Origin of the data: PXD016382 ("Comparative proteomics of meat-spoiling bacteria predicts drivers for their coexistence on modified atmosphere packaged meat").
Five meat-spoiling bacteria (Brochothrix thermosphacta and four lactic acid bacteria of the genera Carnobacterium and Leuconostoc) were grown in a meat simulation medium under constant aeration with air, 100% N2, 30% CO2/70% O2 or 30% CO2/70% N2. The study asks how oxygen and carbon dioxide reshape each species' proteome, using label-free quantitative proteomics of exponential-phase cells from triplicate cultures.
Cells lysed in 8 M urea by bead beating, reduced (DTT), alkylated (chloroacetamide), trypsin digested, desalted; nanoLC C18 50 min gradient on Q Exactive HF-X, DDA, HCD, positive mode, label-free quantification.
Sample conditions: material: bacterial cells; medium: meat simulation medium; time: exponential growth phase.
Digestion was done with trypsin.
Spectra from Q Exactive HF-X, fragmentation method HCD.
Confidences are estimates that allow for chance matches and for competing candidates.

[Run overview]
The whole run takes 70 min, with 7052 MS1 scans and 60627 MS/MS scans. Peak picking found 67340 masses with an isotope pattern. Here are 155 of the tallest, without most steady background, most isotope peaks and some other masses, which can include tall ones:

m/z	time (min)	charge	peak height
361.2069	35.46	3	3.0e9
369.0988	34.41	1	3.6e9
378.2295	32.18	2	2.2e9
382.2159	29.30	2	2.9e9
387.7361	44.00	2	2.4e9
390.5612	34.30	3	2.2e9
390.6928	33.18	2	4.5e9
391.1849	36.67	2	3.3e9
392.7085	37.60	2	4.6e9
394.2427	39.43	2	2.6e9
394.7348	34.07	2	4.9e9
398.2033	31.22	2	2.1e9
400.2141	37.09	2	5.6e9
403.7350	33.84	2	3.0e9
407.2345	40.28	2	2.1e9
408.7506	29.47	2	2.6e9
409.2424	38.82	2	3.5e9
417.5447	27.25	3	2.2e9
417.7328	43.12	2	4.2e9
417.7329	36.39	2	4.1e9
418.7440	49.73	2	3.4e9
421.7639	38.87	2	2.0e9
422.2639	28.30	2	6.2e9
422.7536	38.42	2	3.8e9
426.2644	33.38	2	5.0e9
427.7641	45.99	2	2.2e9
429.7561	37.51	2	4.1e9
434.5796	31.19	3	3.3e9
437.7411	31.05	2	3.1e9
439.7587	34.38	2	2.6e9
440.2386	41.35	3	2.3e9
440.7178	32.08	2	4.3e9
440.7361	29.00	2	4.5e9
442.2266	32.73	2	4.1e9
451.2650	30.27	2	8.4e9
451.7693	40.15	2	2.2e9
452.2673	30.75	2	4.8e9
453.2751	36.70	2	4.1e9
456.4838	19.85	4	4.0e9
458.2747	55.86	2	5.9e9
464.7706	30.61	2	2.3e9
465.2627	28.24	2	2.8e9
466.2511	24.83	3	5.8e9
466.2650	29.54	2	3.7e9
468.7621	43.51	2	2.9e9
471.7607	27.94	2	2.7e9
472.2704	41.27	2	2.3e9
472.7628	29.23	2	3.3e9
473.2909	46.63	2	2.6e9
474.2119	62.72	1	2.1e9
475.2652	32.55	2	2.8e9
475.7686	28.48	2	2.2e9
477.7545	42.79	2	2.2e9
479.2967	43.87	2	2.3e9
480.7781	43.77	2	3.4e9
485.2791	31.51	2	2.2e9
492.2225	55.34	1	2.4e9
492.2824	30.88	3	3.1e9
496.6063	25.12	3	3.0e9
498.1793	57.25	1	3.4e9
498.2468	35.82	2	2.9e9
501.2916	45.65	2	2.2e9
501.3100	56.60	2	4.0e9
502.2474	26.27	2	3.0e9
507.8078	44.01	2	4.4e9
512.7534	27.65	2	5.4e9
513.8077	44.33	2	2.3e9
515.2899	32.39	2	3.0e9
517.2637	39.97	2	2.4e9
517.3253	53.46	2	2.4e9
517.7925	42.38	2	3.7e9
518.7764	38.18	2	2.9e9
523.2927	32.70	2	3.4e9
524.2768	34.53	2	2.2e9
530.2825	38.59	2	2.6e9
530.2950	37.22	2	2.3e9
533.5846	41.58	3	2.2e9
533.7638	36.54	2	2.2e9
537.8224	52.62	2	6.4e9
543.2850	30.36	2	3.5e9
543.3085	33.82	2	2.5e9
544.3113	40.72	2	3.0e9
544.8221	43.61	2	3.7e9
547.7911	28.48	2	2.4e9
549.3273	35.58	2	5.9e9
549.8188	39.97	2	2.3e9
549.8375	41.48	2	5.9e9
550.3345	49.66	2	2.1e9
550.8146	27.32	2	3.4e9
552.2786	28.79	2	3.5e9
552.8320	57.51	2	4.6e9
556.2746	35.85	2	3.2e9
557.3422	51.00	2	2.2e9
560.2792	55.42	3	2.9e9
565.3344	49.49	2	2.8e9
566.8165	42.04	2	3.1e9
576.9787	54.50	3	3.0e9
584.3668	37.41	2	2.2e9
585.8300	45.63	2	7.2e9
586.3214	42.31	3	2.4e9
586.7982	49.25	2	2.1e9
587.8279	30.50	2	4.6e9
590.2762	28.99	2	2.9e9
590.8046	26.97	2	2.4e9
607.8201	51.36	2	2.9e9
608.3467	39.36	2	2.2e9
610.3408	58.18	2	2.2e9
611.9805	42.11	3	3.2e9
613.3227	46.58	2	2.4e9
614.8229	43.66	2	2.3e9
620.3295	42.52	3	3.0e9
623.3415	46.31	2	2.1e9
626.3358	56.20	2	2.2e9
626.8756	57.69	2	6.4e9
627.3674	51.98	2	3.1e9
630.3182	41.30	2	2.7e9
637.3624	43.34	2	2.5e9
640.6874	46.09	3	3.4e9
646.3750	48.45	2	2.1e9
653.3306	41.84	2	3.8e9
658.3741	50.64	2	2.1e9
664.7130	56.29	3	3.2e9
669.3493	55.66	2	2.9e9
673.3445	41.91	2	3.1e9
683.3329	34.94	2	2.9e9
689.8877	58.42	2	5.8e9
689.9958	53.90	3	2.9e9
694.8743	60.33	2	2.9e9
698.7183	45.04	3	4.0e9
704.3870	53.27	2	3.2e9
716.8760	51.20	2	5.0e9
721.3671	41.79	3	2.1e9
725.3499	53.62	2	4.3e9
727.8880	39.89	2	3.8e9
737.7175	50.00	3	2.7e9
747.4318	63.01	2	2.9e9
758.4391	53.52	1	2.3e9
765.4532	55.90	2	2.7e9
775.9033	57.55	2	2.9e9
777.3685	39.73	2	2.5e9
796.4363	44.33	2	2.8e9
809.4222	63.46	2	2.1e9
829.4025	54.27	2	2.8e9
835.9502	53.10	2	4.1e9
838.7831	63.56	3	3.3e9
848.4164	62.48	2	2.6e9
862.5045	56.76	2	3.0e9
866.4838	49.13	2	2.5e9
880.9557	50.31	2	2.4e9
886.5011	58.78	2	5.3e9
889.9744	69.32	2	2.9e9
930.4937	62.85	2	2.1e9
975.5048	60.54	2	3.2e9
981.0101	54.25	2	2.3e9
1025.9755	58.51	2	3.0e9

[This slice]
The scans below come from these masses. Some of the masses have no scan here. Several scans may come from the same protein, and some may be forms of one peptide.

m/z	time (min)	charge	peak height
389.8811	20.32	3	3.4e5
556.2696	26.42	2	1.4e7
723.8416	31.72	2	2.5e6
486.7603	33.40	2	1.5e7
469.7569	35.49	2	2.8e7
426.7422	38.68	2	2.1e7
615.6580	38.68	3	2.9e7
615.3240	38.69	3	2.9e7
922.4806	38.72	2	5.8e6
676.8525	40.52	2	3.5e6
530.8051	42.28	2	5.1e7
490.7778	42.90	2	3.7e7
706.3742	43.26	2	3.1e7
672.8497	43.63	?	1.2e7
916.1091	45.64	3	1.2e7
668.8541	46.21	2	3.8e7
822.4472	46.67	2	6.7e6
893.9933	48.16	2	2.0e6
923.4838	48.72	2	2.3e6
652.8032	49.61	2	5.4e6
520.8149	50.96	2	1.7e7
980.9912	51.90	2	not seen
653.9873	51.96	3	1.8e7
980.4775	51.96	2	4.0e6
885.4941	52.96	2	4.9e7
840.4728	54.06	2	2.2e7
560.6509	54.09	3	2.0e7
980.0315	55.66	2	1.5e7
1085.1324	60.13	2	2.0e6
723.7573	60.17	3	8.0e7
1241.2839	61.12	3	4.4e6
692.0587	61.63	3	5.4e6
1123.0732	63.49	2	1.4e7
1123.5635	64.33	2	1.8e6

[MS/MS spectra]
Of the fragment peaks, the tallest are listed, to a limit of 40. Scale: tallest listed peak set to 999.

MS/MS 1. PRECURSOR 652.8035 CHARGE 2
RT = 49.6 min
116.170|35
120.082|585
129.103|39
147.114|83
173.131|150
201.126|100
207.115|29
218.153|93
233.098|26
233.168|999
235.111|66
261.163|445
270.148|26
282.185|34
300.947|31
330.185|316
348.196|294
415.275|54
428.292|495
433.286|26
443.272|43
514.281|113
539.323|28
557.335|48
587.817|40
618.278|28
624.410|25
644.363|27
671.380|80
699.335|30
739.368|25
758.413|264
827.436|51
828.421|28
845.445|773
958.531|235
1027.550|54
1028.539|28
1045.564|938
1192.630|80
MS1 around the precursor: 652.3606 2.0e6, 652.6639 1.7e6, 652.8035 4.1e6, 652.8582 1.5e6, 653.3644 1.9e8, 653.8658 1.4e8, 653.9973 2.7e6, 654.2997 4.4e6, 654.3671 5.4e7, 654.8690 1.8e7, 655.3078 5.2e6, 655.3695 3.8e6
Fragment matches: 120.082 -> immonium F | 147.114 -> y1 | 129.103 -> y1-H2O | 233.098 -> a2 | 739.368 -> y7
Best match: EMASFASEFTGK
Confidence in the match: 0.60
Also possible: none in contention

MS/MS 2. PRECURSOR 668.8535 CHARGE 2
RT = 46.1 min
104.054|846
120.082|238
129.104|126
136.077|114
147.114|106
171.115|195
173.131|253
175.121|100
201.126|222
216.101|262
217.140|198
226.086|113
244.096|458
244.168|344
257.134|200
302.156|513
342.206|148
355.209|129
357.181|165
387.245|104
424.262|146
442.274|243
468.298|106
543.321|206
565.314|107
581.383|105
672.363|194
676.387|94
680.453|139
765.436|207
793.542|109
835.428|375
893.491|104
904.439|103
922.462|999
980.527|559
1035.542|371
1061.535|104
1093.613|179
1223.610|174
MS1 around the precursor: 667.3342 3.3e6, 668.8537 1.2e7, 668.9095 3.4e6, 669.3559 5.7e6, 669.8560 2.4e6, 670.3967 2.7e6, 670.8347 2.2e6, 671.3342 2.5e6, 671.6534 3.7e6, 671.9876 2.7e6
Fragment matches: 922.462 -> y8 | 104.054 -> immonium M | 302.156 -> b3 | 835.428 -> y7 | 1035.542 -> y9 | 244.168 -> y2 | 442.274 -> y4 | 543.321 -> y5 | 171.115 -> b2 | 672.363 -> y6 | 1223.610 -> y11 | 424.262 -> y4-H2O | 129.104 -> y1-H2O | 136.077 -> immonium Y | 147.114 -> y1
Best match: LGMLSYETPTPK
Confidence in the match: 0.99
Also possible: none in contention
Likely co-fragmented peptide: SLTNQLVILHAK, charge 2, m/z 668.91; its peaks: 201.126 -> b2 | 468.298 -> y4 | 581.383 -> y5 | 680.453 -> y6 | 793.542 -> y7

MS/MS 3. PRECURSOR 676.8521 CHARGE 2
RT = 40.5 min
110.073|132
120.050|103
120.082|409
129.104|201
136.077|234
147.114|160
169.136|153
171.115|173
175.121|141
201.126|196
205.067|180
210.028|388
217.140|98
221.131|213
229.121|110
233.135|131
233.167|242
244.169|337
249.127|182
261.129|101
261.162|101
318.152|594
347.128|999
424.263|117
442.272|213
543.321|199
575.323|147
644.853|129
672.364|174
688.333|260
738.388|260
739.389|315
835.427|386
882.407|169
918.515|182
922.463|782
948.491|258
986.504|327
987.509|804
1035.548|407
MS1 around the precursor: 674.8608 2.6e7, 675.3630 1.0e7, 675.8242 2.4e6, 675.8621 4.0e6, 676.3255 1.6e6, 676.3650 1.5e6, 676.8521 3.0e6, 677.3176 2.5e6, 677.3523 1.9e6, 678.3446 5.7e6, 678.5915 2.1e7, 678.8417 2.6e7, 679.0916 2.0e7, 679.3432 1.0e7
Relative to scan 2, this peptide measures about 16.00 Da heavier. Recurring here: scan 2's y1, y2, y4, y5, y6, y7, y8 and y9. Moved by the same mass: that scan's b3 to 318.152.
Fragment matches: 922.463 -> y8 | 318.152 -> b3 | 1035.548 -> y9 | 835.427 -> y7 | 244.169 -> y2 | 136.077 -> immonium Y | 442.272 -> y4 | 129.104 -> y1-H2O | 543.321 -> y5 | 672.364 -> y6 | 171.115 -> b2 | 147.114 -> y1 | 644.853 -> parent-CH4SO^2 | 424.263 -> y4-H2O
Best match: LGM[+15.9949]LSYETPTPK
Confidence in the match: 0.99
Also possible: none in contention

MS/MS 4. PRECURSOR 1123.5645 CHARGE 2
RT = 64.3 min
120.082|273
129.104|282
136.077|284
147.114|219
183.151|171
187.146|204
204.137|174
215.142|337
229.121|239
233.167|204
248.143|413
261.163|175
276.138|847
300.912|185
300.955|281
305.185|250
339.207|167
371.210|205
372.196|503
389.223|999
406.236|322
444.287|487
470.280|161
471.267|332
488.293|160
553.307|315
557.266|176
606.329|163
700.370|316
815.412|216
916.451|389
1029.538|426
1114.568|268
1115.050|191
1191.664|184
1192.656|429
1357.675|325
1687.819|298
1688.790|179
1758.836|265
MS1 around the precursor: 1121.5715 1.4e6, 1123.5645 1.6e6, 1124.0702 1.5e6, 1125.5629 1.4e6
Fragment matches: 389.223 -> b3 | 276.138 -> b2 | 372.196 -> b3-NH3 | 1029.538 -> y9 | 248.143 -> a2 | 916.451 -> y8 | 215.142 -> LT internal | 471.267 -> b4-NH3 | 1357.675 -> y12 | 406.236 -> y4 | 700.370 -> y6 | 553.307 -> y5 | 1687.819 -> y15 | 129.104 -> y1-H2O | 120.082 -> immonium F | 1114.568 -> parent-H2O^2 | 1758.836 -> y16 | 305.185 -> y3 | 147.114 -> y1 | 815.412 -> y7 | 371.210 -> b3-H2O | 233.167 -> FI-CO internal | 187.146 -> LT-CO internal | 1115.050 -> parent-NH3^2 | 261.163 -> FI internal | 204.137 -> y2 | 470.280 -> b4-H2O | 488.293 -> b4
Best match: QFIVASNEN[+0.9840]NVLTDFFTTGK
Confidence in the match: 0.55
Also possible: QFIVASNENN[+0.9840]VLTDFFTTGK - 0.35

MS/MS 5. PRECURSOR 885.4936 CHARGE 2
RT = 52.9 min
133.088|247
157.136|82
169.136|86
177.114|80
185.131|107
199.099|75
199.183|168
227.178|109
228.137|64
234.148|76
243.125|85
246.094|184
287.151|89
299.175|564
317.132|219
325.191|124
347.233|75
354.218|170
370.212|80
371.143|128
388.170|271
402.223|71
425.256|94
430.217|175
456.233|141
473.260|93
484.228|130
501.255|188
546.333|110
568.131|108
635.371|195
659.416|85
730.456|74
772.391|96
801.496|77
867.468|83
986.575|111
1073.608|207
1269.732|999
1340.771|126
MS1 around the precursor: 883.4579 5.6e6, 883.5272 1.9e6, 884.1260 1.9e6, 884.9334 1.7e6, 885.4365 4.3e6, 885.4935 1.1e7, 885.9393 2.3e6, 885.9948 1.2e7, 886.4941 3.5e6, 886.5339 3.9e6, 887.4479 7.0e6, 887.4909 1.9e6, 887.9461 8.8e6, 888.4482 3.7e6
Fragment matches: 1269.732 -> y13 | 299.175 -> b3 | 317.132 -> NMA internal | 1073.608 -> y11 | 635.371 -> y13^2 | 501.255 -> b5 | 246.094 -> NM internal | 430.217 -> b4 | 484.228 -> b5-NH3 | 1340.771 -> y14 | 986.575 -> y10 | 546.333 -> y5 | 185.131 -> b2 | 473.260 -> a5 | 659.416 -> y6 | 157.136 -> a2 | 801.496 -> y8 | 234.148 -> y2 | 347.233 -> y3 | 730.456 -> y7 | 402.223 -> a4 | 228.137 -> LN internal
Best match: ALNMAPVSGQAALAQLSK
Confidence in the match: 0.99
Also possible: none in contention

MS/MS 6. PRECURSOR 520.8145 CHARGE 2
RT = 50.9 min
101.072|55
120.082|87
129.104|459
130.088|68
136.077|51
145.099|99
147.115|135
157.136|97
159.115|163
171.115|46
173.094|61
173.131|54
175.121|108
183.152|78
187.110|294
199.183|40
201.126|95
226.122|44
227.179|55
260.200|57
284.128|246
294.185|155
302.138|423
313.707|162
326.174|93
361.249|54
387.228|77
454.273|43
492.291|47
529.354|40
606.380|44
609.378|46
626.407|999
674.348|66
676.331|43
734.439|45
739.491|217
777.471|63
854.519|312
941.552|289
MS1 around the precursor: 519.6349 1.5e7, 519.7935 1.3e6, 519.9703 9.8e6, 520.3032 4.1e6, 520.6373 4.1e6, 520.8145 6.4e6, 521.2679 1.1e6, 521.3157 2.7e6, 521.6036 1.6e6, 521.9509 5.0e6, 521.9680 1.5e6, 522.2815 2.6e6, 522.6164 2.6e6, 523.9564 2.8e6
Fragment matches: 626.407 -> y5 | 302.138 -> b3 | 854.519 -> y7 | 187.110 -> b2 | 941.552 -> y8 | 284.128 -> b3-H2O | 739.491 -> y6 | 159.115 -> a2 | 313.707 -> y5^2 | 175.121 -> y1 | 326.174 -> DLP internal | 227.179 -> LL internal | 101.072 -> immonium Q | 609.378 -> y5-NH3 | 226.122 -> PQ internal | 529.354 -> y4 | 199.183 -> LL-CO internal
Best match: VSDLPQLLR
Confidence in the match: 0.99
Also possible: none in contention

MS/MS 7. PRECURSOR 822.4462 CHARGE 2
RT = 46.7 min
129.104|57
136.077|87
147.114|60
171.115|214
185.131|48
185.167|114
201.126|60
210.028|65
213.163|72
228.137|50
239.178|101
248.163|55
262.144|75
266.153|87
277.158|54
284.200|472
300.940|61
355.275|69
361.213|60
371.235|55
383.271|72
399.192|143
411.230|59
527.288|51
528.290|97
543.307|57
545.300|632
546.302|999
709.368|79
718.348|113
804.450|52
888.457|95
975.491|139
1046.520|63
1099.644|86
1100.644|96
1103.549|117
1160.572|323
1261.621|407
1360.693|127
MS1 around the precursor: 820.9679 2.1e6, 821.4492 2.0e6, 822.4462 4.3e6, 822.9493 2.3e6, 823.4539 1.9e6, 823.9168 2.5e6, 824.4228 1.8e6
Fragment matches: 284.200 -> b3 | 1261.621 -> y13 | 1160.572 -> y12 | 171.115 -> b2 | 975.491 -> y9 | 1360.693 -> y14 | 1103.549 -> y11 | 185.167 -> IV-CO internal | 718.348 -> y6 | 888.457 -> y8 | 136.077 -> immonium Y | 213.163 -> IV internal | 383.271 -> b4 | 355.275 -> a4 | 1046.520 -> y10 | 201.126 -> VT internal | 147.114 -> y1 | 411.230 -> y3 | 129.104 -> y1-H2O | 371.235 -> IVTG internal | 248.163 -> y2 | 228.137 -> GLG internal | 185.131 -> AI internal
Best match: VAIVTGGASGLGSYYTK
Confidence in the match: 0.99
Also possible: none in contention

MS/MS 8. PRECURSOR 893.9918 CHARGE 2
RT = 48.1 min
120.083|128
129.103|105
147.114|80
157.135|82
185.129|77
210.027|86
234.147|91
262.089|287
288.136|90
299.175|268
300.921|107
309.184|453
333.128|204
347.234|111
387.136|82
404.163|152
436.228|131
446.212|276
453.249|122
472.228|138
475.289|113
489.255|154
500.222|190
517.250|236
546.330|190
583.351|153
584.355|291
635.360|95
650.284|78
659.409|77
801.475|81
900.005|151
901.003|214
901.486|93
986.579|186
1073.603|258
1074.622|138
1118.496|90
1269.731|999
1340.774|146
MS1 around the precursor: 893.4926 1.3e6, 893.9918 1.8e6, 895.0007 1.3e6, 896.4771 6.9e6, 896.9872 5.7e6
Fragment matches: 1269.731 -> y13 | 262.089 -> NM[+15.9949] internal | 446.212 -> b4 | 299.175 -> b3 | 1073.603 -> y11 | 517.250 -> b5 | 333.128 -> NM[+15.9949]A internal | 546.330 -> y5 | 500.222 -> b5-NH3 | 986.579 -> y10 | 489.255 -> a5 | 1340.774 -> y14 | 453.249 -> b5-CH4SO | 475.289 -> y4 | 347.234 -> y3 | 129.103 -> y1-H2O | 635.360 -> y13^2 | 234.147 -> y2 | 157.135 -> a2 | 801.475 -> y8 | 147.114 -> y1 | 659.409 -> y6 | 185.129 -> b2
Best match: ALNM[+15.9949]APVSGQAALAQLSK at M+1
Confidence in the match: 0.99
Also possible: none in contention

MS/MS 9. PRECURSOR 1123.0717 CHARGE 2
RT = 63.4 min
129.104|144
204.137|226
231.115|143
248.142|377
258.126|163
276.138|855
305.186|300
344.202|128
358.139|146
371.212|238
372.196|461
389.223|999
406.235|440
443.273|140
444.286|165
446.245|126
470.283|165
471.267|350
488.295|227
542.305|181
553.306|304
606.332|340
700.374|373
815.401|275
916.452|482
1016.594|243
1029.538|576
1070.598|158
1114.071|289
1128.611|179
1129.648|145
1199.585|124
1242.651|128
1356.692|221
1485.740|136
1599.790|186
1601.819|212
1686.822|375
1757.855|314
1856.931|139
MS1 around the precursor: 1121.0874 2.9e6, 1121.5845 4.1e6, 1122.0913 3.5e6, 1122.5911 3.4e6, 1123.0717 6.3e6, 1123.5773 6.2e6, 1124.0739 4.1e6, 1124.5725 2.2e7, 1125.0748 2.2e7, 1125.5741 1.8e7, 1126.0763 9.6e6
Fragment matches: 389.223 -> b3 | 276.138 -> b2 | 1029.538 -> y9 | 916.452 -> y8 | 372.196 -> b3-NH3 | 406.235 -> y4 | 248.142 -> a2 | 1686.822 -> y15 | 700.374 -> y6 | 471.267 -> b4-NH3 | 1757.855 -> y16 | 553.306 -> y5 | 305.186 -> y3 | 1114.071 -> parent-H2O^2 | 815.401 -> y7 | 371.212 -> b3-H2O | 488.295 -> b4 | 204.137 -> y2 | 1356.692 -> y12 | 1599.790 -> y14 | 542.305 -> b5-NH3 | 1128.611 -> y10 | 470.283 -> b4-H2O | 258.126 -> b2-H2O | 358.139 -> NEN internal | 129.104 -> y1-H2O | 1856.931 -> y17 | 1485.740 -> y13 | 1242.651 -> y11 | 1199.585 -> b11-NH3
Best match: QFIVASNENNVLTDFFTTGK
Confidence in the match: 0.99
Also possible: none in contention

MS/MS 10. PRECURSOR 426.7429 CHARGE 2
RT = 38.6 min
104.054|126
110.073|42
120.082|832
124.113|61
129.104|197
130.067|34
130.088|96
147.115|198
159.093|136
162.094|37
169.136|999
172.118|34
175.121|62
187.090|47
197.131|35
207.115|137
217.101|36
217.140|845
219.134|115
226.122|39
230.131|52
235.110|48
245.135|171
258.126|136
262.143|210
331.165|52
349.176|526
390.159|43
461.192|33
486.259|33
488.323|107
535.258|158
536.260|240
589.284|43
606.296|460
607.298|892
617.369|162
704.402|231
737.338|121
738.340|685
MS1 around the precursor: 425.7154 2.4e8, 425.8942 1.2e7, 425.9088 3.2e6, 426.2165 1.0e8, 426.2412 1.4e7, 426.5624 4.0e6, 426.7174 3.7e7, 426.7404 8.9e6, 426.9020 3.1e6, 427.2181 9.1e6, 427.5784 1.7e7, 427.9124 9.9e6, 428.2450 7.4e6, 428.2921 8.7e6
Fragment matches: 120.082 -> immonium F | 704.402 -> y6 | 617.369 -> y5 | 207.115 -> a2 | 488.323 -> y4 | 175.121 -> y1 | 235.110 -> b2 | 217.101 -> b2-H2O
Best match: FSETVLR at M+1
Confidence in the match: 0.75
Also possible: none in contention

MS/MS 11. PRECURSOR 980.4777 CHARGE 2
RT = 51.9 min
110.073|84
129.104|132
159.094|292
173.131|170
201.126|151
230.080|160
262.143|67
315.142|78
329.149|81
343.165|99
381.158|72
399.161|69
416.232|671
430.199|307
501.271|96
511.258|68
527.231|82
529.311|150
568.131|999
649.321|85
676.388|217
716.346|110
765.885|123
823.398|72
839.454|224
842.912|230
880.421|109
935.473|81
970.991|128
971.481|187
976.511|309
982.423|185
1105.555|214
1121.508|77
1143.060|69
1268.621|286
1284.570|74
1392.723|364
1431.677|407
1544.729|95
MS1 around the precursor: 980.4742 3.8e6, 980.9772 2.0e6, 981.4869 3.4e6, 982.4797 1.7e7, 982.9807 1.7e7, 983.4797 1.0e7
Fragment matches: 416.232 -> y4 | 1431.677 -> y11 | 976.511 -> y8 | 430.199 -> b4 | 1268.621 -> y10 | 839.454 -> y7 | 676.388 -> y6 | 1105.555 -> y9 | 971.481 -> parent-H2O^2 | 173.131 -> a2 | 230.080 -> ND internal | 201.126 -> b2 | 529.311 -> y5 | 765.885 -> y12^2 | 716.346 -> y11^2 | 880.421 -> y14^2 | 343.165 -> LND internal | 1544.729 -> b12 | 110.073 -> immonium H | 329.149 -> NDV internal | 1121.508 -> b9 | 1284.570 -> b10 | 823.398 -> y13^2 | 511.258 -> b5-H2O
Best match: SLNDVYYEHYFLPSGR
Confidence in the match: 0.99
Also possible: none in contention

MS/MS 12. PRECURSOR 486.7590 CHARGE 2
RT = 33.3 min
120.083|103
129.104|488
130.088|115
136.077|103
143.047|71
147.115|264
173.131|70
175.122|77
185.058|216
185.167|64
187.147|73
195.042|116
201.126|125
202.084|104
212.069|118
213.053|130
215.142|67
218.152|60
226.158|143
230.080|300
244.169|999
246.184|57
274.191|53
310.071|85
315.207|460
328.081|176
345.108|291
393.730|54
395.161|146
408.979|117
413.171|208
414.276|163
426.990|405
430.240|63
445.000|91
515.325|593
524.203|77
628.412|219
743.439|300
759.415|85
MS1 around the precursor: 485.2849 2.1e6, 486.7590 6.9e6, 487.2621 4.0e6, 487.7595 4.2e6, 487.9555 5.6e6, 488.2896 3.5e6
Fragment matches: 244.169 -> y2 | 515.325 -> y5 | 129.104 -> y1-H2O | 315.207 -> y3 | 743.439 -> y7 | 230.080 -> b2 | 345.108 -> b3 | 147.115 -> y1 | 628.412 -> y6 | 328.081 -> b3-NH3 | 414.276 -> y4 | 226.158 -> y2-H2O | 213.053 -> b2-NH3 | 201.126 -> TV internal | 212.069 -> b2-H2O | 130.088 -> y1-NH3 | 202.084 -> a2 | 187.147 -> LT-CO internal | 173.131 -> TV-CO internal | 215.142 -> LT internal
Best match: DNDLTVAPK
Confidence in the match: 0.99
Also possible: none in contention

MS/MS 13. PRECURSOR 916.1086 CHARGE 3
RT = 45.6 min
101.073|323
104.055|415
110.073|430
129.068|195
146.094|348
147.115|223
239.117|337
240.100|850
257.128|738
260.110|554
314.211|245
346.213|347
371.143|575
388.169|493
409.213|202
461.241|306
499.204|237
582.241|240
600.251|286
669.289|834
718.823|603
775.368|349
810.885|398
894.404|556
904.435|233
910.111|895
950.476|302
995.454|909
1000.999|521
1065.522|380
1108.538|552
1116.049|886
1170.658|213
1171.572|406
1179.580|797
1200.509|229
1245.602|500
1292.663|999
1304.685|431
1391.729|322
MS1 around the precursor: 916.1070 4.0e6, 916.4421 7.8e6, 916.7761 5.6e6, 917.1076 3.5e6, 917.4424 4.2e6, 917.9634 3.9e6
Fragment matches: 1292.663 -> y12 | 995.454 -> y9 | 910.111 -> parent-H2O^3 | 1116.049 -> y21^2 | 240.100 -> b2-NH3 | 669.289 -> b12-H2O^2 | 1179.580 -> y11 | 257.128 -> b2 | 718.823 -> b13-H2O^2 | 371.143 -> b3-NH3 | 894.404 -> y8 | 260.110 -> QM internal | 1108.538 -> y10 | 1000.999 -> y19^2 | 1245.602 -> y23^2 | 388.169 -> b3 | 110.073 -> immonium H | 104.055 -> immonium M | 1171.572 -> y22-NH3^2 | 810.885 -> b15-H2O^2 | 1065.522 -> y20^2 | 775.368 -> b14-H2O^2 | 346.213 -> y3 | 239.117 -> b2-H2O | 101.073 -> a1 | 1391.729 -> y13 | 461.241 -> y4 | 950.476 -> y18^2 | 600.251 -> b5-NH3 | 499.204 -> b4-NH3 | 1200.509 -> b11-H2O | 147.115 -> y1
Best match: QQMQTETADNAHVIAITGNFDDAQK
Confidence in the match: 0.99
Also possible: none in contention

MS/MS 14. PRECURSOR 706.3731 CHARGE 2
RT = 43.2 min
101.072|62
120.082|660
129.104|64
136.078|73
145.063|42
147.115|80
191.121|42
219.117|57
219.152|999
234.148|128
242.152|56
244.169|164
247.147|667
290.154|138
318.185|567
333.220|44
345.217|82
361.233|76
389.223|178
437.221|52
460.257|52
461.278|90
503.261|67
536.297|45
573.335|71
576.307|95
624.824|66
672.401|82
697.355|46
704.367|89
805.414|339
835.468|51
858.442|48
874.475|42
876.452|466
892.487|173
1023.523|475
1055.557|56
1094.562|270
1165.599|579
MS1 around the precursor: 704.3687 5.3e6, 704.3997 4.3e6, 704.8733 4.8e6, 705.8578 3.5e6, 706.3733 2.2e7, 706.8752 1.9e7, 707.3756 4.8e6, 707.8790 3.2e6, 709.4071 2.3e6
Fragment matches: 219.152 -> a2 | 247.147 -> b2 | 120.082 -> immonium F | 1165.599 -> y11 | 318.185 -> b3 | 1023.523 -> y9 | 876.452 -> y8 | 805.414 -> y7 | 1094.562 -> y10 | 389.223 -> b4 | 290.154 -> AAF internal | 234.148 -> y2 | 576.307 -> y5 | 461.278 -> y4 | 704.367 -> y6 | 147.115 -> y1 | 503.261 -> y9-H2O^2 | 129.104 -> y1-H2O | 101.072 -> immonium Q | 219.117 -> AF internal | 242.152 -> VAA internal | 858.442 -> y8-H2O | 536.297 -> b5 | 333.220 -> y3 | 191.121 -> AF-CO internal
Best match: FVAAFATQDQVSK
Confidence in the match: 0.99
Also possible: none in contention

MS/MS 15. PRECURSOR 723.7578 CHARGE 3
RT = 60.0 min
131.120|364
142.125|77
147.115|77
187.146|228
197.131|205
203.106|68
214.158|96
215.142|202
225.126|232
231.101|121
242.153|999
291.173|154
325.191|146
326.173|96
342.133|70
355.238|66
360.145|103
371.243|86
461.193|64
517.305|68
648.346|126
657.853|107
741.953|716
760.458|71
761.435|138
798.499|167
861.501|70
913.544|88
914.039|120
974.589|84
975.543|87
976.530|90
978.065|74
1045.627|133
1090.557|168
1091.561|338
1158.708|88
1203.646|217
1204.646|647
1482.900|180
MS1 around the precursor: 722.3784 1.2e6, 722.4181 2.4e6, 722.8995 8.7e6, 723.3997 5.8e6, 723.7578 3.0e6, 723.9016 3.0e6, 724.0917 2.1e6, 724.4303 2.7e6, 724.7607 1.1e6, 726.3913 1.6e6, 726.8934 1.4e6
Fragment matches: 741.953 -> y13^2 | 187.146 -> a2 | 197.131 -> b2-H2O | 215.142 -> b2 | 1482.900 -> y13 | 798.499 -> y14^2 | 325.191 -> PVQ internal | 1045.627 -> y9 | 914.039 -> y16^2+i | 360.145 -> ETE internal | 326.173 -> b3-H2O | 1158.708 -> y10 | 913.544 -> y16^2 | 371.243 -> y3 | 974.589 -> y8 | 978.065 -> y17^2 | 760.458 -> y6 | 342.133 -> ETE-H2O internal | 461.193 -> TETE internal
Best match: ITETEIPVQIATLFNKPVR
Confidence in the match: 0.98
Also possible: none in contention

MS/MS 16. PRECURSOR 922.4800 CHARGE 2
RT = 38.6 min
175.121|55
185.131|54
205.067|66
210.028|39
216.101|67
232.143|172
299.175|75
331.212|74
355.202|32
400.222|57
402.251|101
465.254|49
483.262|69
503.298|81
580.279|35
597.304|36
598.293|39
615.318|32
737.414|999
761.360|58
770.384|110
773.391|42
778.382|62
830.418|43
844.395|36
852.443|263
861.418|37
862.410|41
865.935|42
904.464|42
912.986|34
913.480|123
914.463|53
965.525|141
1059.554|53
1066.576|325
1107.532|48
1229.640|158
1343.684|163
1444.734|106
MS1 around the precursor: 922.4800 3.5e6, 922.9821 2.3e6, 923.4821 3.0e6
Fragment matches: 737.414 -> y7 | 1066.576 -> y10 | 852.443 -> y8 | 232.143 -> y2 | 1343.684 -> y12 | 1229.640 -> y11 | 965.525 -> y9 | 913.480 -> parent-H2O^2 | 1444.734 -> y13 | 402.251 -> y4 | 503.298 -> y5 | 299.175 -> b3 | 331.212 -> y3 | 216.101 -> NT internal | 778.382 -> b7 | 761.360 -> b7-NH3 | 400.222 -> b4 | 175.121 -> y1 | 185.131 -> b2 | 830.418 -> y15^2 | 865.935 -> y16^2 | 773.391 -> y14^2 | 862.410 -> b8-NH3 | 598.293 -> b6-NH3 | 861.418 -> b8-H2O | 597.304 -> b6-H2O | 615.318 -> b6
Best match: IANTTNYTIDPHTAVGR
Confidence in the match: 0.99
Also possible: none in contention

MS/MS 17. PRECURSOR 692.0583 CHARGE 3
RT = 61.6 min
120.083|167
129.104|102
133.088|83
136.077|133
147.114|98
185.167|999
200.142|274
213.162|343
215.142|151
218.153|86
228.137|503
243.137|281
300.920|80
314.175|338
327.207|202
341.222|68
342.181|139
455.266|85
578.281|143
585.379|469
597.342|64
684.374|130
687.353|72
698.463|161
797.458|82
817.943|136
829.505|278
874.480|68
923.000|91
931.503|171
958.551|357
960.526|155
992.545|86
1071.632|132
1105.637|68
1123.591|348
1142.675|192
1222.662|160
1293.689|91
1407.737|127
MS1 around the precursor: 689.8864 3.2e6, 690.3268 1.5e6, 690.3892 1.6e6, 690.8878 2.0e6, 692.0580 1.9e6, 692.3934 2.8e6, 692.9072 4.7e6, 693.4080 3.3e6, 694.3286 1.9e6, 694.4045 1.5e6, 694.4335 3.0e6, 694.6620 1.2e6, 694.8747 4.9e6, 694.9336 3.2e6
Fragment matches: 185.167 -> a2 | 228.137 -> IN internal | 1123.591 -> y9 | 213.162 -> b2 | 200.142 -> y2-H2O | 327.207 -> b3 | 931.503 -> y16^2 | 1222.662 -> y10 | 960.526 -> y8 | 342.181 -> NLN internal | 817.943 -> y14^2 | 136.077 -> immonium Y | 684.374 -> y6 | 1407.737 -> y12 | 129.104 -> y1-H2O | 147.114 -> y1 | 1293.689 -> y11 | 923.000 -> y16-NH3^2 | 218.153 -> y2 | 455.266 -> INLN internal | 797.458 -> y7 | 341.222 -> INL internal | 874.480 -> y15^2 | 597.342 -> y5
Best match: VINLNLNAVYYLSHEIAK
Confidence in the match: 0.99
Also possible: none in contention
Likely co-fragmented peptide: IEALEMIPISLR, charge 2, m/z 692.91; its peaks: 243.137 -> b2 | 314.175 -> b3 | 585.379 -> y5 | 698.463 -> y6 | 829.505 -> y7 | 958.551 -> y8 | 1071.632 -> y9 | 1142.675 -> y10

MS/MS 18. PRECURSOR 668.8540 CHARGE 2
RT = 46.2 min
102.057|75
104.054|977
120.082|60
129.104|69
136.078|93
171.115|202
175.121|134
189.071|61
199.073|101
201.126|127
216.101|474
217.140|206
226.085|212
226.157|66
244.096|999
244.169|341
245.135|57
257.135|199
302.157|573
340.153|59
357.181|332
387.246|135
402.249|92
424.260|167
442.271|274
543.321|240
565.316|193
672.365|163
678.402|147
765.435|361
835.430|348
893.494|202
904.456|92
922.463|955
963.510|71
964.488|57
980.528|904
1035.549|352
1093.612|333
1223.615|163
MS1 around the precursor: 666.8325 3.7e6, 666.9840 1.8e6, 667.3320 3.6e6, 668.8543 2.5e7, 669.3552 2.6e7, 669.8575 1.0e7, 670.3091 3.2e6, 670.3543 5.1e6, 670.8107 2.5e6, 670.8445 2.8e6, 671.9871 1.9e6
Same precursor as scan 2 and at about the same time. Recurring here: scan 2's y2, y4, y5, y6, y7, y8, y9 and y11.
Fragment matches: 104.054 -> immonium M | 922.463 -> y8 | 302.157 -> b3 | 1035.549 -> y9 | 835.430 -> y7 | 244.169 -> y2 | 442.271 -> y4 | 543.321 -> y5 | 217.140 -> ML-CO internal | 171.115 -> b2 | 424.260 -> y4-H2O | 1223.615 -> y11 | 672.365 -> y6 | 201.126 -> LS internal | 136.078 -> immonium Y | 904.456 -> y8-H2O | 102.057 -> immonium E | 129.104 -> y1-H2O | 226.157 -> y2-H2O | 189.071 -> GM internal | 245.135 -> ML internal
Best match: LGMLSYETPTPK
Confidence in the match: 0.99
Also possible: none in contention

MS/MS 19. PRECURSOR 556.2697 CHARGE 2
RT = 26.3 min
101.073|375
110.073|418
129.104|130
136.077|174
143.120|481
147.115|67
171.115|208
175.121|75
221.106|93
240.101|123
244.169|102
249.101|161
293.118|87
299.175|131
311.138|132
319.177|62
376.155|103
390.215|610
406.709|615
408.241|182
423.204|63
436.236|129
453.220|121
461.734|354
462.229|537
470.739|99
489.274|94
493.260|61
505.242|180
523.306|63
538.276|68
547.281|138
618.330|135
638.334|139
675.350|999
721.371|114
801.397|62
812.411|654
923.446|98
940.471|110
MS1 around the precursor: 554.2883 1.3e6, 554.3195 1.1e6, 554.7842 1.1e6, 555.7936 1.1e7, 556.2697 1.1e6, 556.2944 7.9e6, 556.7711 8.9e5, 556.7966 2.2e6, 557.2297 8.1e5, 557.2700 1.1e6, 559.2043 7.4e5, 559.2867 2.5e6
Fragment matches: 110.073 -> immonium H | 101.073 -> immonium Q | 136.077 -> immonium Y | 638.334 -> y6 | 311.138 -> b3 | 129.104 -> y1-H2O | 240.101 -> b2 | 244.169 -> y2 | 147.115 -> y1 | 523.306 -> y5 | 801.397 -> y7
Best match: [-17.0265]-QQAYDAAHPK
Confidence in the match: 0.90
Also possible: none in contention
Likely co-fragmented peptide: GIQHGLDAGSR, charge 2, m/z 555.79; its peaks: 171.115 -> b2 | 175.121 -> y1 | 299.175 -> b3 | 319.177 -> y3 | 390.215 -> y4 | 436.236 -> b4 | 493.260 -> b5 | 505.242 -> y5 | 618.330 -> y6 | 675.350 -> y7 | 721.371 -> b7 | 812.411 -> y8 | 940.471 -> y9

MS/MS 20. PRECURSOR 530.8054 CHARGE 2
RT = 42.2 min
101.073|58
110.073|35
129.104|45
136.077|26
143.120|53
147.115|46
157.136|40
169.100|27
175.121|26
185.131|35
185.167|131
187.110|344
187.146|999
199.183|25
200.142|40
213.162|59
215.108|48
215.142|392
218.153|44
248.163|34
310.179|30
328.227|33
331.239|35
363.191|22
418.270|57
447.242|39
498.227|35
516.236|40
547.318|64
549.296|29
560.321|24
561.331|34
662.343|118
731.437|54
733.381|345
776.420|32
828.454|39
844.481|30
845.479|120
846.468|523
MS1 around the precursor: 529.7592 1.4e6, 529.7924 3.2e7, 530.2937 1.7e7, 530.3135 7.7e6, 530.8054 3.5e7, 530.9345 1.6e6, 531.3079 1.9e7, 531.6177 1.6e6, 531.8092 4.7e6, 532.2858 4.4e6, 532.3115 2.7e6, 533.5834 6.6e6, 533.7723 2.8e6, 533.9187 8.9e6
Fragment matches: 187.146 -> a2 | 846.468 -> y8 | 215.142 -> b2 | 733.381 -> y7 | 662.343 -> y6 | 547.318 -> y5 | 418.270 -> y4 | 147.115 -> y1 | 129.104 -> y1-H2O | 218.153 -> y2 | 200.142 -> y2-H2O | 157.136 -> LA-CO internal | 828.454 -> y8-H2O | 185.131 -> LA internal | 331.239 -> y3 | 328.227 -> b3
Best match: TLLADESLAK
Confidence in the match: 0.99
Also possible: none in contention

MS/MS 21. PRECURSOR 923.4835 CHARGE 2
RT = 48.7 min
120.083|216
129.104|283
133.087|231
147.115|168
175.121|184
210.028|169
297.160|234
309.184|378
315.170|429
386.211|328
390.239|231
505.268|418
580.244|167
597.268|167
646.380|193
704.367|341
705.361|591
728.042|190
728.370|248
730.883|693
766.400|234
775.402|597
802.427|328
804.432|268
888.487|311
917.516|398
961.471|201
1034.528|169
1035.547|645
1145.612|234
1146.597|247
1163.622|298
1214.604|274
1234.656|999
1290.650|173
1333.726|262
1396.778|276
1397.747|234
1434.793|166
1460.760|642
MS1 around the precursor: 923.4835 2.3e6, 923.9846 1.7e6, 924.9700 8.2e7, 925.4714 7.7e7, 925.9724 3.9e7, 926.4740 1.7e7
Fragment matches: 730.883 -> y13^2 | 1460.760 -> y13 | 705.361 -> y6 | 315.170 -> b3 | 917.516 -> y8 | 386.211 -> b4 | 804.432 -> y7 | 297.160 -> b3-H2O | 766.400 -> y14^2 | 175.121 -> y1
Best match: VTNAPAM[+15.9949]DILVSSNLER
Confidence in the match: 0.90
Also possible: none in contention

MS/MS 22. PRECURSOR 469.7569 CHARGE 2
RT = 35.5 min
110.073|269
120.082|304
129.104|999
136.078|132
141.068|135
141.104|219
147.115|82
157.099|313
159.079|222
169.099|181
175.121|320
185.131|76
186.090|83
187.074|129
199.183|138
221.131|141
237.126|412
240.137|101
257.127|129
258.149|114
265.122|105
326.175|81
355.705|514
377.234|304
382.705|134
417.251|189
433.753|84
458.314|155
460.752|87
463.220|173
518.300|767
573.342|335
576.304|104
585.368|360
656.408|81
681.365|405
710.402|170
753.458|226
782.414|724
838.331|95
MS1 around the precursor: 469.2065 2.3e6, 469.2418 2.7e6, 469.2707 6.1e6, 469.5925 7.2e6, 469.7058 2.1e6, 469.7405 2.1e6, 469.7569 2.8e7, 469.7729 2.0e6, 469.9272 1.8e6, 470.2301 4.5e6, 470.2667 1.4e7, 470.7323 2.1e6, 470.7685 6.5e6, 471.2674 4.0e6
Fragment matches: 129.104 -> a2 | 518.300 -> y4 | 782.414 -> y6 | 237.126 -> TY-CO internal | 681.365 -> y5 | 175.121 -> y1 | 157.099 -> b2 | 417.251 -> y3 | 382.705 -> y6-H2O^2 | 136.078 -> immonium Y | 258.149 -> b3 | 265.122 -> TY internal | 240.137 -> b3-H2O | 460.752 -> parent-H2O^2
Best match: GVTYTIER
Confidence in the match: 0.99
Also possible: none in contention

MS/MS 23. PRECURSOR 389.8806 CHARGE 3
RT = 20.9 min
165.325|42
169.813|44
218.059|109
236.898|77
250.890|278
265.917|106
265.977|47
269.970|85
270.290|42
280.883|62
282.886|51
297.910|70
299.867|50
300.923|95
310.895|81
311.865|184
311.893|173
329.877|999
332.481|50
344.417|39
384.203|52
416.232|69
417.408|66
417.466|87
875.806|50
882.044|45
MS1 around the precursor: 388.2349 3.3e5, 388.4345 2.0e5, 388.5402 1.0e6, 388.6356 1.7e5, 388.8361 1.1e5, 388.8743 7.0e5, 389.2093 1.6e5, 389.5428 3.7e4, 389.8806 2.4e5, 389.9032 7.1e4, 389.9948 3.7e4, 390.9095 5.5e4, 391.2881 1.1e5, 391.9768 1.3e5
Fragment matches: no ion series assigned
Best match: unassigned

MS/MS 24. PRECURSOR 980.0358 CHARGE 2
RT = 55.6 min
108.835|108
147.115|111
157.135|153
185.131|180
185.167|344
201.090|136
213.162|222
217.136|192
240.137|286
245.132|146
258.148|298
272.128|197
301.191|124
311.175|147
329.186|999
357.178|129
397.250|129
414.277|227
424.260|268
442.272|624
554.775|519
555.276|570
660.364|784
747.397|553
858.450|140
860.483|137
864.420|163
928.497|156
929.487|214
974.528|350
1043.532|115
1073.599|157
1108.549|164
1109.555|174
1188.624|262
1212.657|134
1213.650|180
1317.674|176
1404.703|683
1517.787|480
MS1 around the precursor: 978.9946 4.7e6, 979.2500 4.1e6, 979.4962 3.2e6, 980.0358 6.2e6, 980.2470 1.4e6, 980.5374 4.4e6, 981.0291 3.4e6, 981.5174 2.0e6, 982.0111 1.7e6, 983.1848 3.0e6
Fragment matches: 329.186 -> b4 | 660.364 -> y6 | 1404.703 -> y13 | 442.272 -> b5 | 747.397 -> y7 | 1517.787 -> y14 | 974.528 -> y9 | 258.148 -> b3 | 240.137 -> b3-H2O | 424.260 -> b5-H2O | 1188.624 -> y11 | 414.277 -> a5 | 272.128 -> SPS internal | 185.131 -> LA internal | 1317.674 -> y12 | 1073.599 -> y10 | 157.135 -> LA-CO internal | 311.175 -> b4-H2O | 860.483 -> y8 | 1212.657 -> b12 | 301.191 -> a4 | 147.115 -> y1
Best match: GSLAIISEDVNLSPSSELK
Confidence in the match: 0.90
Also possible: none in contention

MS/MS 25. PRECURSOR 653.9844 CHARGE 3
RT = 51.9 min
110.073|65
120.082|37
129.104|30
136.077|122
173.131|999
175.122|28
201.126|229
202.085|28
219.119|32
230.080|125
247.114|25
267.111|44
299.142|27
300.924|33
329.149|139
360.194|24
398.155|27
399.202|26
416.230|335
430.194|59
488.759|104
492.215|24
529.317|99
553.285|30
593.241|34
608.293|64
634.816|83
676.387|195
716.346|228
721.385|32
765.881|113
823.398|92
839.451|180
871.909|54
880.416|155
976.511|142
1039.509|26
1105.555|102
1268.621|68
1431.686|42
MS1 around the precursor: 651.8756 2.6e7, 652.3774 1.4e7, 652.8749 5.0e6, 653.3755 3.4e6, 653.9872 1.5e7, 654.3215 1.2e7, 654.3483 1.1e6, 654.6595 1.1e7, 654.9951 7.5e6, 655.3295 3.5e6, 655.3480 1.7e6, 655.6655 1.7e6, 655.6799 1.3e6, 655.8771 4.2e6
The same neutral mass as scan 11, in a different charge state and at about the same time. Shared peaks include scan 11's y8, y9, y10, y11, y11^2, y12^2, y13^2 and y14^2.
Fragment matches: 173.131 -> a2 | 416.230 -> y4 | 201.126 -> b2 | 716.346 -> y11^2 | 676.387 -> y6 | 839.451 -> y7 | 880.416 -> y14^2 | 976.511 -> y8 | 329.149 -> NDV internal | 230.080 -> ND internal | 136.077 -> immonium Y | 765.881 -> y12^2 | 488.759 -> y8^2 | 1105.555 -> y9 | 529.317 -> y5 | 823.398 -> y13^2 | 634.816 -> y10^2 | 1268.621 -> y10 | 110.073 -> immonium H | 430.194 -> b4 | 871.909 -> y14-NH3^2 | 267.111 -> EH internal | 1431.686 -> y11 | 120.082 -> immonium F | 593.241 -> YYEH internal | 553.285 -> y9^2 | 175.122 -> y1 | 202.085 -> ND-CO internal | 399.202 -> y4-NH3 | 492.215 -> NDVY internal
Best match: SLNDVYYEHYFLPSGR
Confidence in the match: 0.90
Also possible: none in contention

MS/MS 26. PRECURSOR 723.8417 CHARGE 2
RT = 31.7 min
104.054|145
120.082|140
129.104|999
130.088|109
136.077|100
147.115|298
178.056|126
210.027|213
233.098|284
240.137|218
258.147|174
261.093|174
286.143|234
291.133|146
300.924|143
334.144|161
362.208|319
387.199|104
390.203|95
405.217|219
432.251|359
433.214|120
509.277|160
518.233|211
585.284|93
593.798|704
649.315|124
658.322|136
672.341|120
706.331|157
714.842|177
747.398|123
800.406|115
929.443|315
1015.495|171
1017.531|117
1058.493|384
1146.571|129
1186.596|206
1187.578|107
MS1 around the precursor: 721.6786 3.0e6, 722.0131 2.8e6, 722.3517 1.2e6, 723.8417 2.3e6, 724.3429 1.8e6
Fragment matches: 129.104 -> y1-H2O | 593.798 -> y9^2 | 1058.493 -> y8 | 362.208 -> y3 | 929.443 -> y7 | 147.115 -> y1 | 233.098 -> a2 | 518.233 -> b4 | 1186.596 -> y9 | 714.842 -> parent-H2O^2 | 261.093 -> b2 | 258.147 -> y2-NH3 | 509.277 -> y4 | 104.054 -> immonium M | 120.082 -> immonium F | 658.322 -> y10^2 | 649.315 -> y10-H2O^2 | 672.341 -> y5 | 800.406 -> y6 | 130.088 -> y1-NH3 | 136.077 -> immonium Y | 585.284 -> y9-NH3^2
Best match: MEKEEQYFSQK
Confidence in the match: 0.99
Also possible: none in contention

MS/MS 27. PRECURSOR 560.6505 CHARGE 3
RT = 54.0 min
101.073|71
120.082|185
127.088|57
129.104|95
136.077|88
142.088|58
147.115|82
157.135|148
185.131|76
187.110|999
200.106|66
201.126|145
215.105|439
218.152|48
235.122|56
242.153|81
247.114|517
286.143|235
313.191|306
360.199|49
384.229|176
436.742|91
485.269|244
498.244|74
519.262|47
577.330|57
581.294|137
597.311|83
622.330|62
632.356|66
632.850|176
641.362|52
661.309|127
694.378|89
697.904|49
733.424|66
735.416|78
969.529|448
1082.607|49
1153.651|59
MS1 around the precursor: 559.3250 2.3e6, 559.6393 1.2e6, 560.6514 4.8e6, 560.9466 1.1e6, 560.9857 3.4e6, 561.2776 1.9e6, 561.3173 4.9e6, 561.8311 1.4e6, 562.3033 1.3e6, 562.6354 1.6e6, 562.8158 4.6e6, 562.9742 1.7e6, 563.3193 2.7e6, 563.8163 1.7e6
Fragment matches: 187.110 -> a2 | 969.529 -> y9 | 215.105 -> b2 | 313.191 -> ALQ internal | 485.269 -> y9^2 | 286.143 -> b3 | 384.229 -> ALQA internal | 632.850 -> y12-NH3^2 | 157.135 -> AL-CO internal | 201.126 -> y2-NH3 | 129.104 -> y1-H2O | 436.742 -> y8^2 | 147.115 -> y1 | 242.153 -> LQ internal | 735.416 -> y7 | 185.131 -> AL internal | 101.073 -> immonium Q | 200.106 -> QA internal | 632.356 -> y12-H2O^2 | 733.424 -> y14^2 | 622.330 -> y6 | 1153.651 -> y11 | 577.330 -> y11^2 | 235.122 -> PH internal | 641.362 -> y12^2 | 1082.607 -> y10 | 697.904 -> y13^2 | 218.152 -> y2
Best match: DVALQALPHLMTTAAK
Confidence in the match: 0.99
Also possible: none in contention

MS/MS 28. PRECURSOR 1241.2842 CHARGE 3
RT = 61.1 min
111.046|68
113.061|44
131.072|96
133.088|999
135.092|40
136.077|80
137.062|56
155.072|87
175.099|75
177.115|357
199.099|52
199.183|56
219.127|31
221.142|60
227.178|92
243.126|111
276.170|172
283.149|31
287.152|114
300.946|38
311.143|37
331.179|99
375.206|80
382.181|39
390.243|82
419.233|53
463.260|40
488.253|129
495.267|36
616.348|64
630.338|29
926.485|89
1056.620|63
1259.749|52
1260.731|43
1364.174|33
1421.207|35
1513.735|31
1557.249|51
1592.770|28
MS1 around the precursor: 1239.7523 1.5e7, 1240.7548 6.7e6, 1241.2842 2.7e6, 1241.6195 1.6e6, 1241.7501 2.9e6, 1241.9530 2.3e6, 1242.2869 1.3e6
Fragment matches: 276.170 -> y2 | 488.253 -> y4 | 227.178 -> b2 | 390.243 -> b3 | 136.077 -> immonium Y | 616.348 -> y5 | 199.183 -> a2 | 1557.249 -> y28^2 | 382.181 -> YFA internal | 495.267 -> LYFA internal | 1364.174 -> y24^2 | 1513.735 -> y27^2 | 630.338 -> y11-H2O^2 | 1592.770 -> y29^2
Best match: LLYFASGQNGDEIQAYMTALQENGEYVVKPDTR at M+1
Confidence in the match: 0.90
Also possible: none in contention

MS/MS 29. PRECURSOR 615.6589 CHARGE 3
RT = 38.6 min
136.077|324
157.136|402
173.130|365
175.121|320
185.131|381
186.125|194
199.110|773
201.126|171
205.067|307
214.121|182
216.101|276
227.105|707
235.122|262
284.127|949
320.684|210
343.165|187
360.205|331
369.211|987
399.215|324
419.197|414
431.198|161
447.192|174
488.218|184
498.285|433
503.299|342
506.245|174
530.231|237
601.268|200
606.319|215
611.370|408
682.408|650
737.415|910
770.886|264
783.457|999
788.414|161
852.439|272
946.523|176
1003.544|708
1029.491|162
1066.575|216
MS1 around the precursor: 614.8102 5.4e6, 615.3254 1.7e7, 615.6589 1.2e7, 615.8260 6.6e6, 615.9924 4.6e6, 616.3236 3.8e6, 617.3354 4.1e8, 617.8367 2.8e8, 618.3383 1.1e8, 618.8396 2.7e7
Fragment matches: 369.211 -> y7^2 | 737.415 -> y7 | 157.136 -> a2 | 185.131 -> b2 | 503.299 -> y5 | 360.205 -> y7-H2O^2 | 136.077 -> immonium Y | 175.121 -> y1 | 852.439 -> y8 | 1066.575 -> y10 | 606.319 -> y11-H2O^2 | 320.684 -> y6^2
Best match: IANTTNYTIDPHTAVGR at M+1
Confidence in the match: 0.90
Also possible: none in contention

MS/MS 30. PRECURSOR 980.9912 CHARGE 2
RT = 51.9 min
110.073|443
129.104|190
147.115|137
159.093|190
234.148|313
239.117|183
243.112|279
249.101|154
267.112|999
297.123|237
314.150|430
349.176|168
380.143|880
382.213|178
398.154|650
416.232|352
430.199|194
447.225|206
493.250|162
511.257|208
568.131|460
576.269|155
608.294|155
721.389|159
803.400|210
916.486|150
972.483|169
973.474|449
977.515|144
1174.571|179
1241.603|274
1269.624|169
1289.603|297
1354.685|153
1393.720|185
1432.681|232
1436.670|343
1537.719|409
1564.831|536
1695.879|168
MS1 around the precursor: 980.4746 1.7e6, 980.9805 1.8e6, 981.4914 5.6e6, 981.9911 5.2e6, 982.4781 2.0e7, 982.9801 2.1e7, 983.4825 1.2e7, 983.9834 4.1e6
Fragment matches: 110.073 -> immonium H | 416.232 -> y4 | 511.257 -> b5-H2O | 430.199 -> b4
Best match: SLNDVYYEHYFLPSGR at M+1
Confidence in the match: 0.40
Also possible: LAKMAHEETGFGIWQDK - 0.05

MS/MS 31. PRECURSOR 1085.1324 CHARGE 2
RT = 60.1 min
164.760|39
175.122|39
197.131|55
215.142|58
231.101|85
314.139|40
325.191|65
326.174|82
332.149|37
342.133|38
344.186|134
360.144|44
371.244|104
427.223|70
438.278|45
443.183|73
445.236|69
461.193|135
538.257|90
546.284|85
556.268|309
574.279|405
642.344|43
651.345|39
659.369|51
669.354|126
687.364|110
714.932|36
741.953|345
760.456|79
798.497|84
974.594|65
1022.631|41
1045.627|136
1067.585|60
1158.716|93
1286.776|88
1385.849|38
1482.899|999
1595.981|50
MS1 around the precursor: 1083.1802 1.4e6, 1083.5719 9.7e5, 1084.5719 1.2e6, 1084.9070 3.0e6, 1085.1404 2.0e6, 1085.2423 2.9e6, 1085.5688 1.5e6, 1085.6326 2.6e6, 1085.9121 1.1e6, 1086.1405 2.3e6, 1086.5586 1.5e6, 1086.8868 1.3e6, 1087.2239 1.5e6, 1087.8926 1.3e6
Same neutral mass as scan 15, at another charge and at about the same time. Recurring here: scan 15's y3, y6, y8, y9, y10, y13, y13^2 and y14^2.
Fragment matches: 1482.899 -> y13 | 574.279 -> b5 | 741.953 -> y13^2 | 556.268 -> b5-H2O | 1045.627 -> y9 | 461.193 -> TETE internal | 344.186 -> b3 | 669.354 -> b6-H2O | 687.364 -> b6 | 371.244 -> y3 | 1158.716 -> y10 | 1286.776 -> y11 | 546.284 -> a5 | 231.101 -> TE internal | 798.497 -> y14^2 | 326.174 -> b3-H2O | 760.456 -> y6 | 427.223 -> b4-H2O | 445.236 -> b4 | 325.191 -> PVQ internal | 974.594 -> y8 | 215.142 -> b2 | 197.131 -> b2-H2O | 659.369 -> a6 | 1595.981 -> y14 | 438.278 -> IPVQ internal | 360.144 -> ETE internal | 314.139 -> TET-H2O internal | 175.122 -> y1 | 1385.849 -> y12 | 342.133 -> ETE-H2O internal | 332.149 -> TET internal
Best match: ITETEIPVQIATLFNKPVR
Confidence in the match: 0.99
Also possible: none in contention

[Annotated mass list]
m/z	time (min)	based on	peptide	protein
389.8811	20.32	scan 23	no label	-
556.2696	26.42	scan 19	[-17.0265]-QQAYDAAHPK	asp3
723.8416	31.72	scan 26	MEKEEQYFSQK	SDR family oxidoreductase (A0AB35FZ53)
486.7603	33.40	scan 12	DNDLTVAPK	asp3
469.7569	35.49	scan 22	GVTYTIER	asp3
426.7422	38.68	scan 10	FSETVLR at M+1 (uncertain)	Threonine synthase (A0AB35G119), if the peptide is right
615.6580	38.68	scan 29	IANTTNYTIDPHTAVGR at M+1	Threonine synthase (A0AB35G119)
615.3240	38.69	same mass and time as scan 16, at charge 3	IANTTNYTIDPHTAVGR	Threonine synthase (A0AB35G119)
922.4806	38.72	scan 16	IANTTNYTIDPHTAVGR	Threonine synthase (A0AB35G119)
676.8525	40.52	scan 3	LGM[+15.9949]LSYETPTPK	asp3
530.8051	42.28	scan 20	TLLADESLAK	a variant or close relative of Threonine synthase (A0AB35G119)
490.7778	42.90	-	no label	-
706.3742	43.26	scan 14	FVAAFATQDQVSK	Threonine synthase (A0AB35G119)
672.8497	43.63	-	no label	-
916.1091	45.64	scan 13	QQMQTETADNAHVIAITGNFDDAQK	Threonine synthase (A0AB35G119)
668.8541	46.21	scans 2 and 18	LGMLSYETPTPK	asp3
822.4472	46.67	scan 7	VAIVTGGASGLGSYYTK	SDR family oxidoreductase (A0AB35FZ53)
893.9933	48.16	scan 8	ALNM[+15.9949]APVSGQAALAQLSK at M+1	Threonine synthase (A0AB35G119)
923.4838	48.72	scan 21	VTNAPAM[+15.9949]DILVSSNLER	Threonine synthase (A0AB35G119)
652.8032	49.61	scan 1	EMASFASEFTGK (uncertain)	SDR family oxidoreductase (A0AB35FZ53), if the peptide is right
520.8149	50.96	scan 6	VSDLPQLLR	asp3
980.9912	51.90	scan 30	SLNDVYYEHYFLPSGR at M+1 (only a guess)	asp3, if the peptide is right
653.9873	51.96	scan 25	SLNDVYYEHYFLPSGR	asp3
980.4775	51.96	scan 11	SLNDVYYEHYFLPSGR	asp3
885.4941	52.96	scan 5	ALNMAPVSGQAALAQLSK	Threonine synthase (A0AB35G119)
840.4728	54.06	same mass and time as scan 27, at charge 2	DVALQALPHLMTTAAK	Threonine synthase (A0AB35G119)
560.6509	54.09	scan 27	DVALQALPHLMTTAAK	Threonine synthase (A0AB35G119)
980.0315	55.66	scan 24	GSLAIISEDVNLSPSSELK	asp3
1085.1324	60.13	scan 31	ITETEIPVQIATLFNKPVR	Threonine synthase (A0AB35G119)
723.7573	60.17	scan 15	ITETEIPVQIATLFNKPVR	Threonine synthase (A0AB35G119)
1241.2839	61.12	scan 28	LLYFASGQNGDEIQAYMTALQENGEYVVKPDTR at M+1	Threonine synthase (A0AB35G119)
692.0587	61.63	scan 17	VINLNLNAVYYLSHEIAK	SDR family oxidoreductase (A0AB35FZ53)
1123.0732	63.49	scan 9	QFIVASNENNVLTDFFTTGK	Threonine synthase (A0AB35G119)
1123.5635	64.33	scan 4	QFIVASNEN[+0.9840]NVLTDFFTTGK (site uncertain)	Threonine synthase (A0AB35G119)

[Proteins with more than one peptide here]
- Scans 2, 3, 6, 11, 12, 18, 19, 22, 24 and 25: 7 peptides of Accessory Sec system protein Asp3 (asp3, A0AB35FZ26). These scans cover residues 25-40, 57-73, 147-155, 255-273, 306-317 and 322-331 of its 347 residues. Scan 30 may belong here too.
- Scans 4, 5, 8, 9, 13, 14, 15, 16, 20, 21, 27, 28, 29 and 31: 10 peptides of Threonine synthase (KII88_07870, A0AB35G119) or of its close relatives. Scan 10 may belong here too.
- Scans 7, 17 and 26: 3 peptides of SDR family oxidoreductase (KII88_04615, A0AB35FZ53). These scans cover residues 1-11, 19-35 and 121-138 of its 261 residues. Scan 1 may belong here too.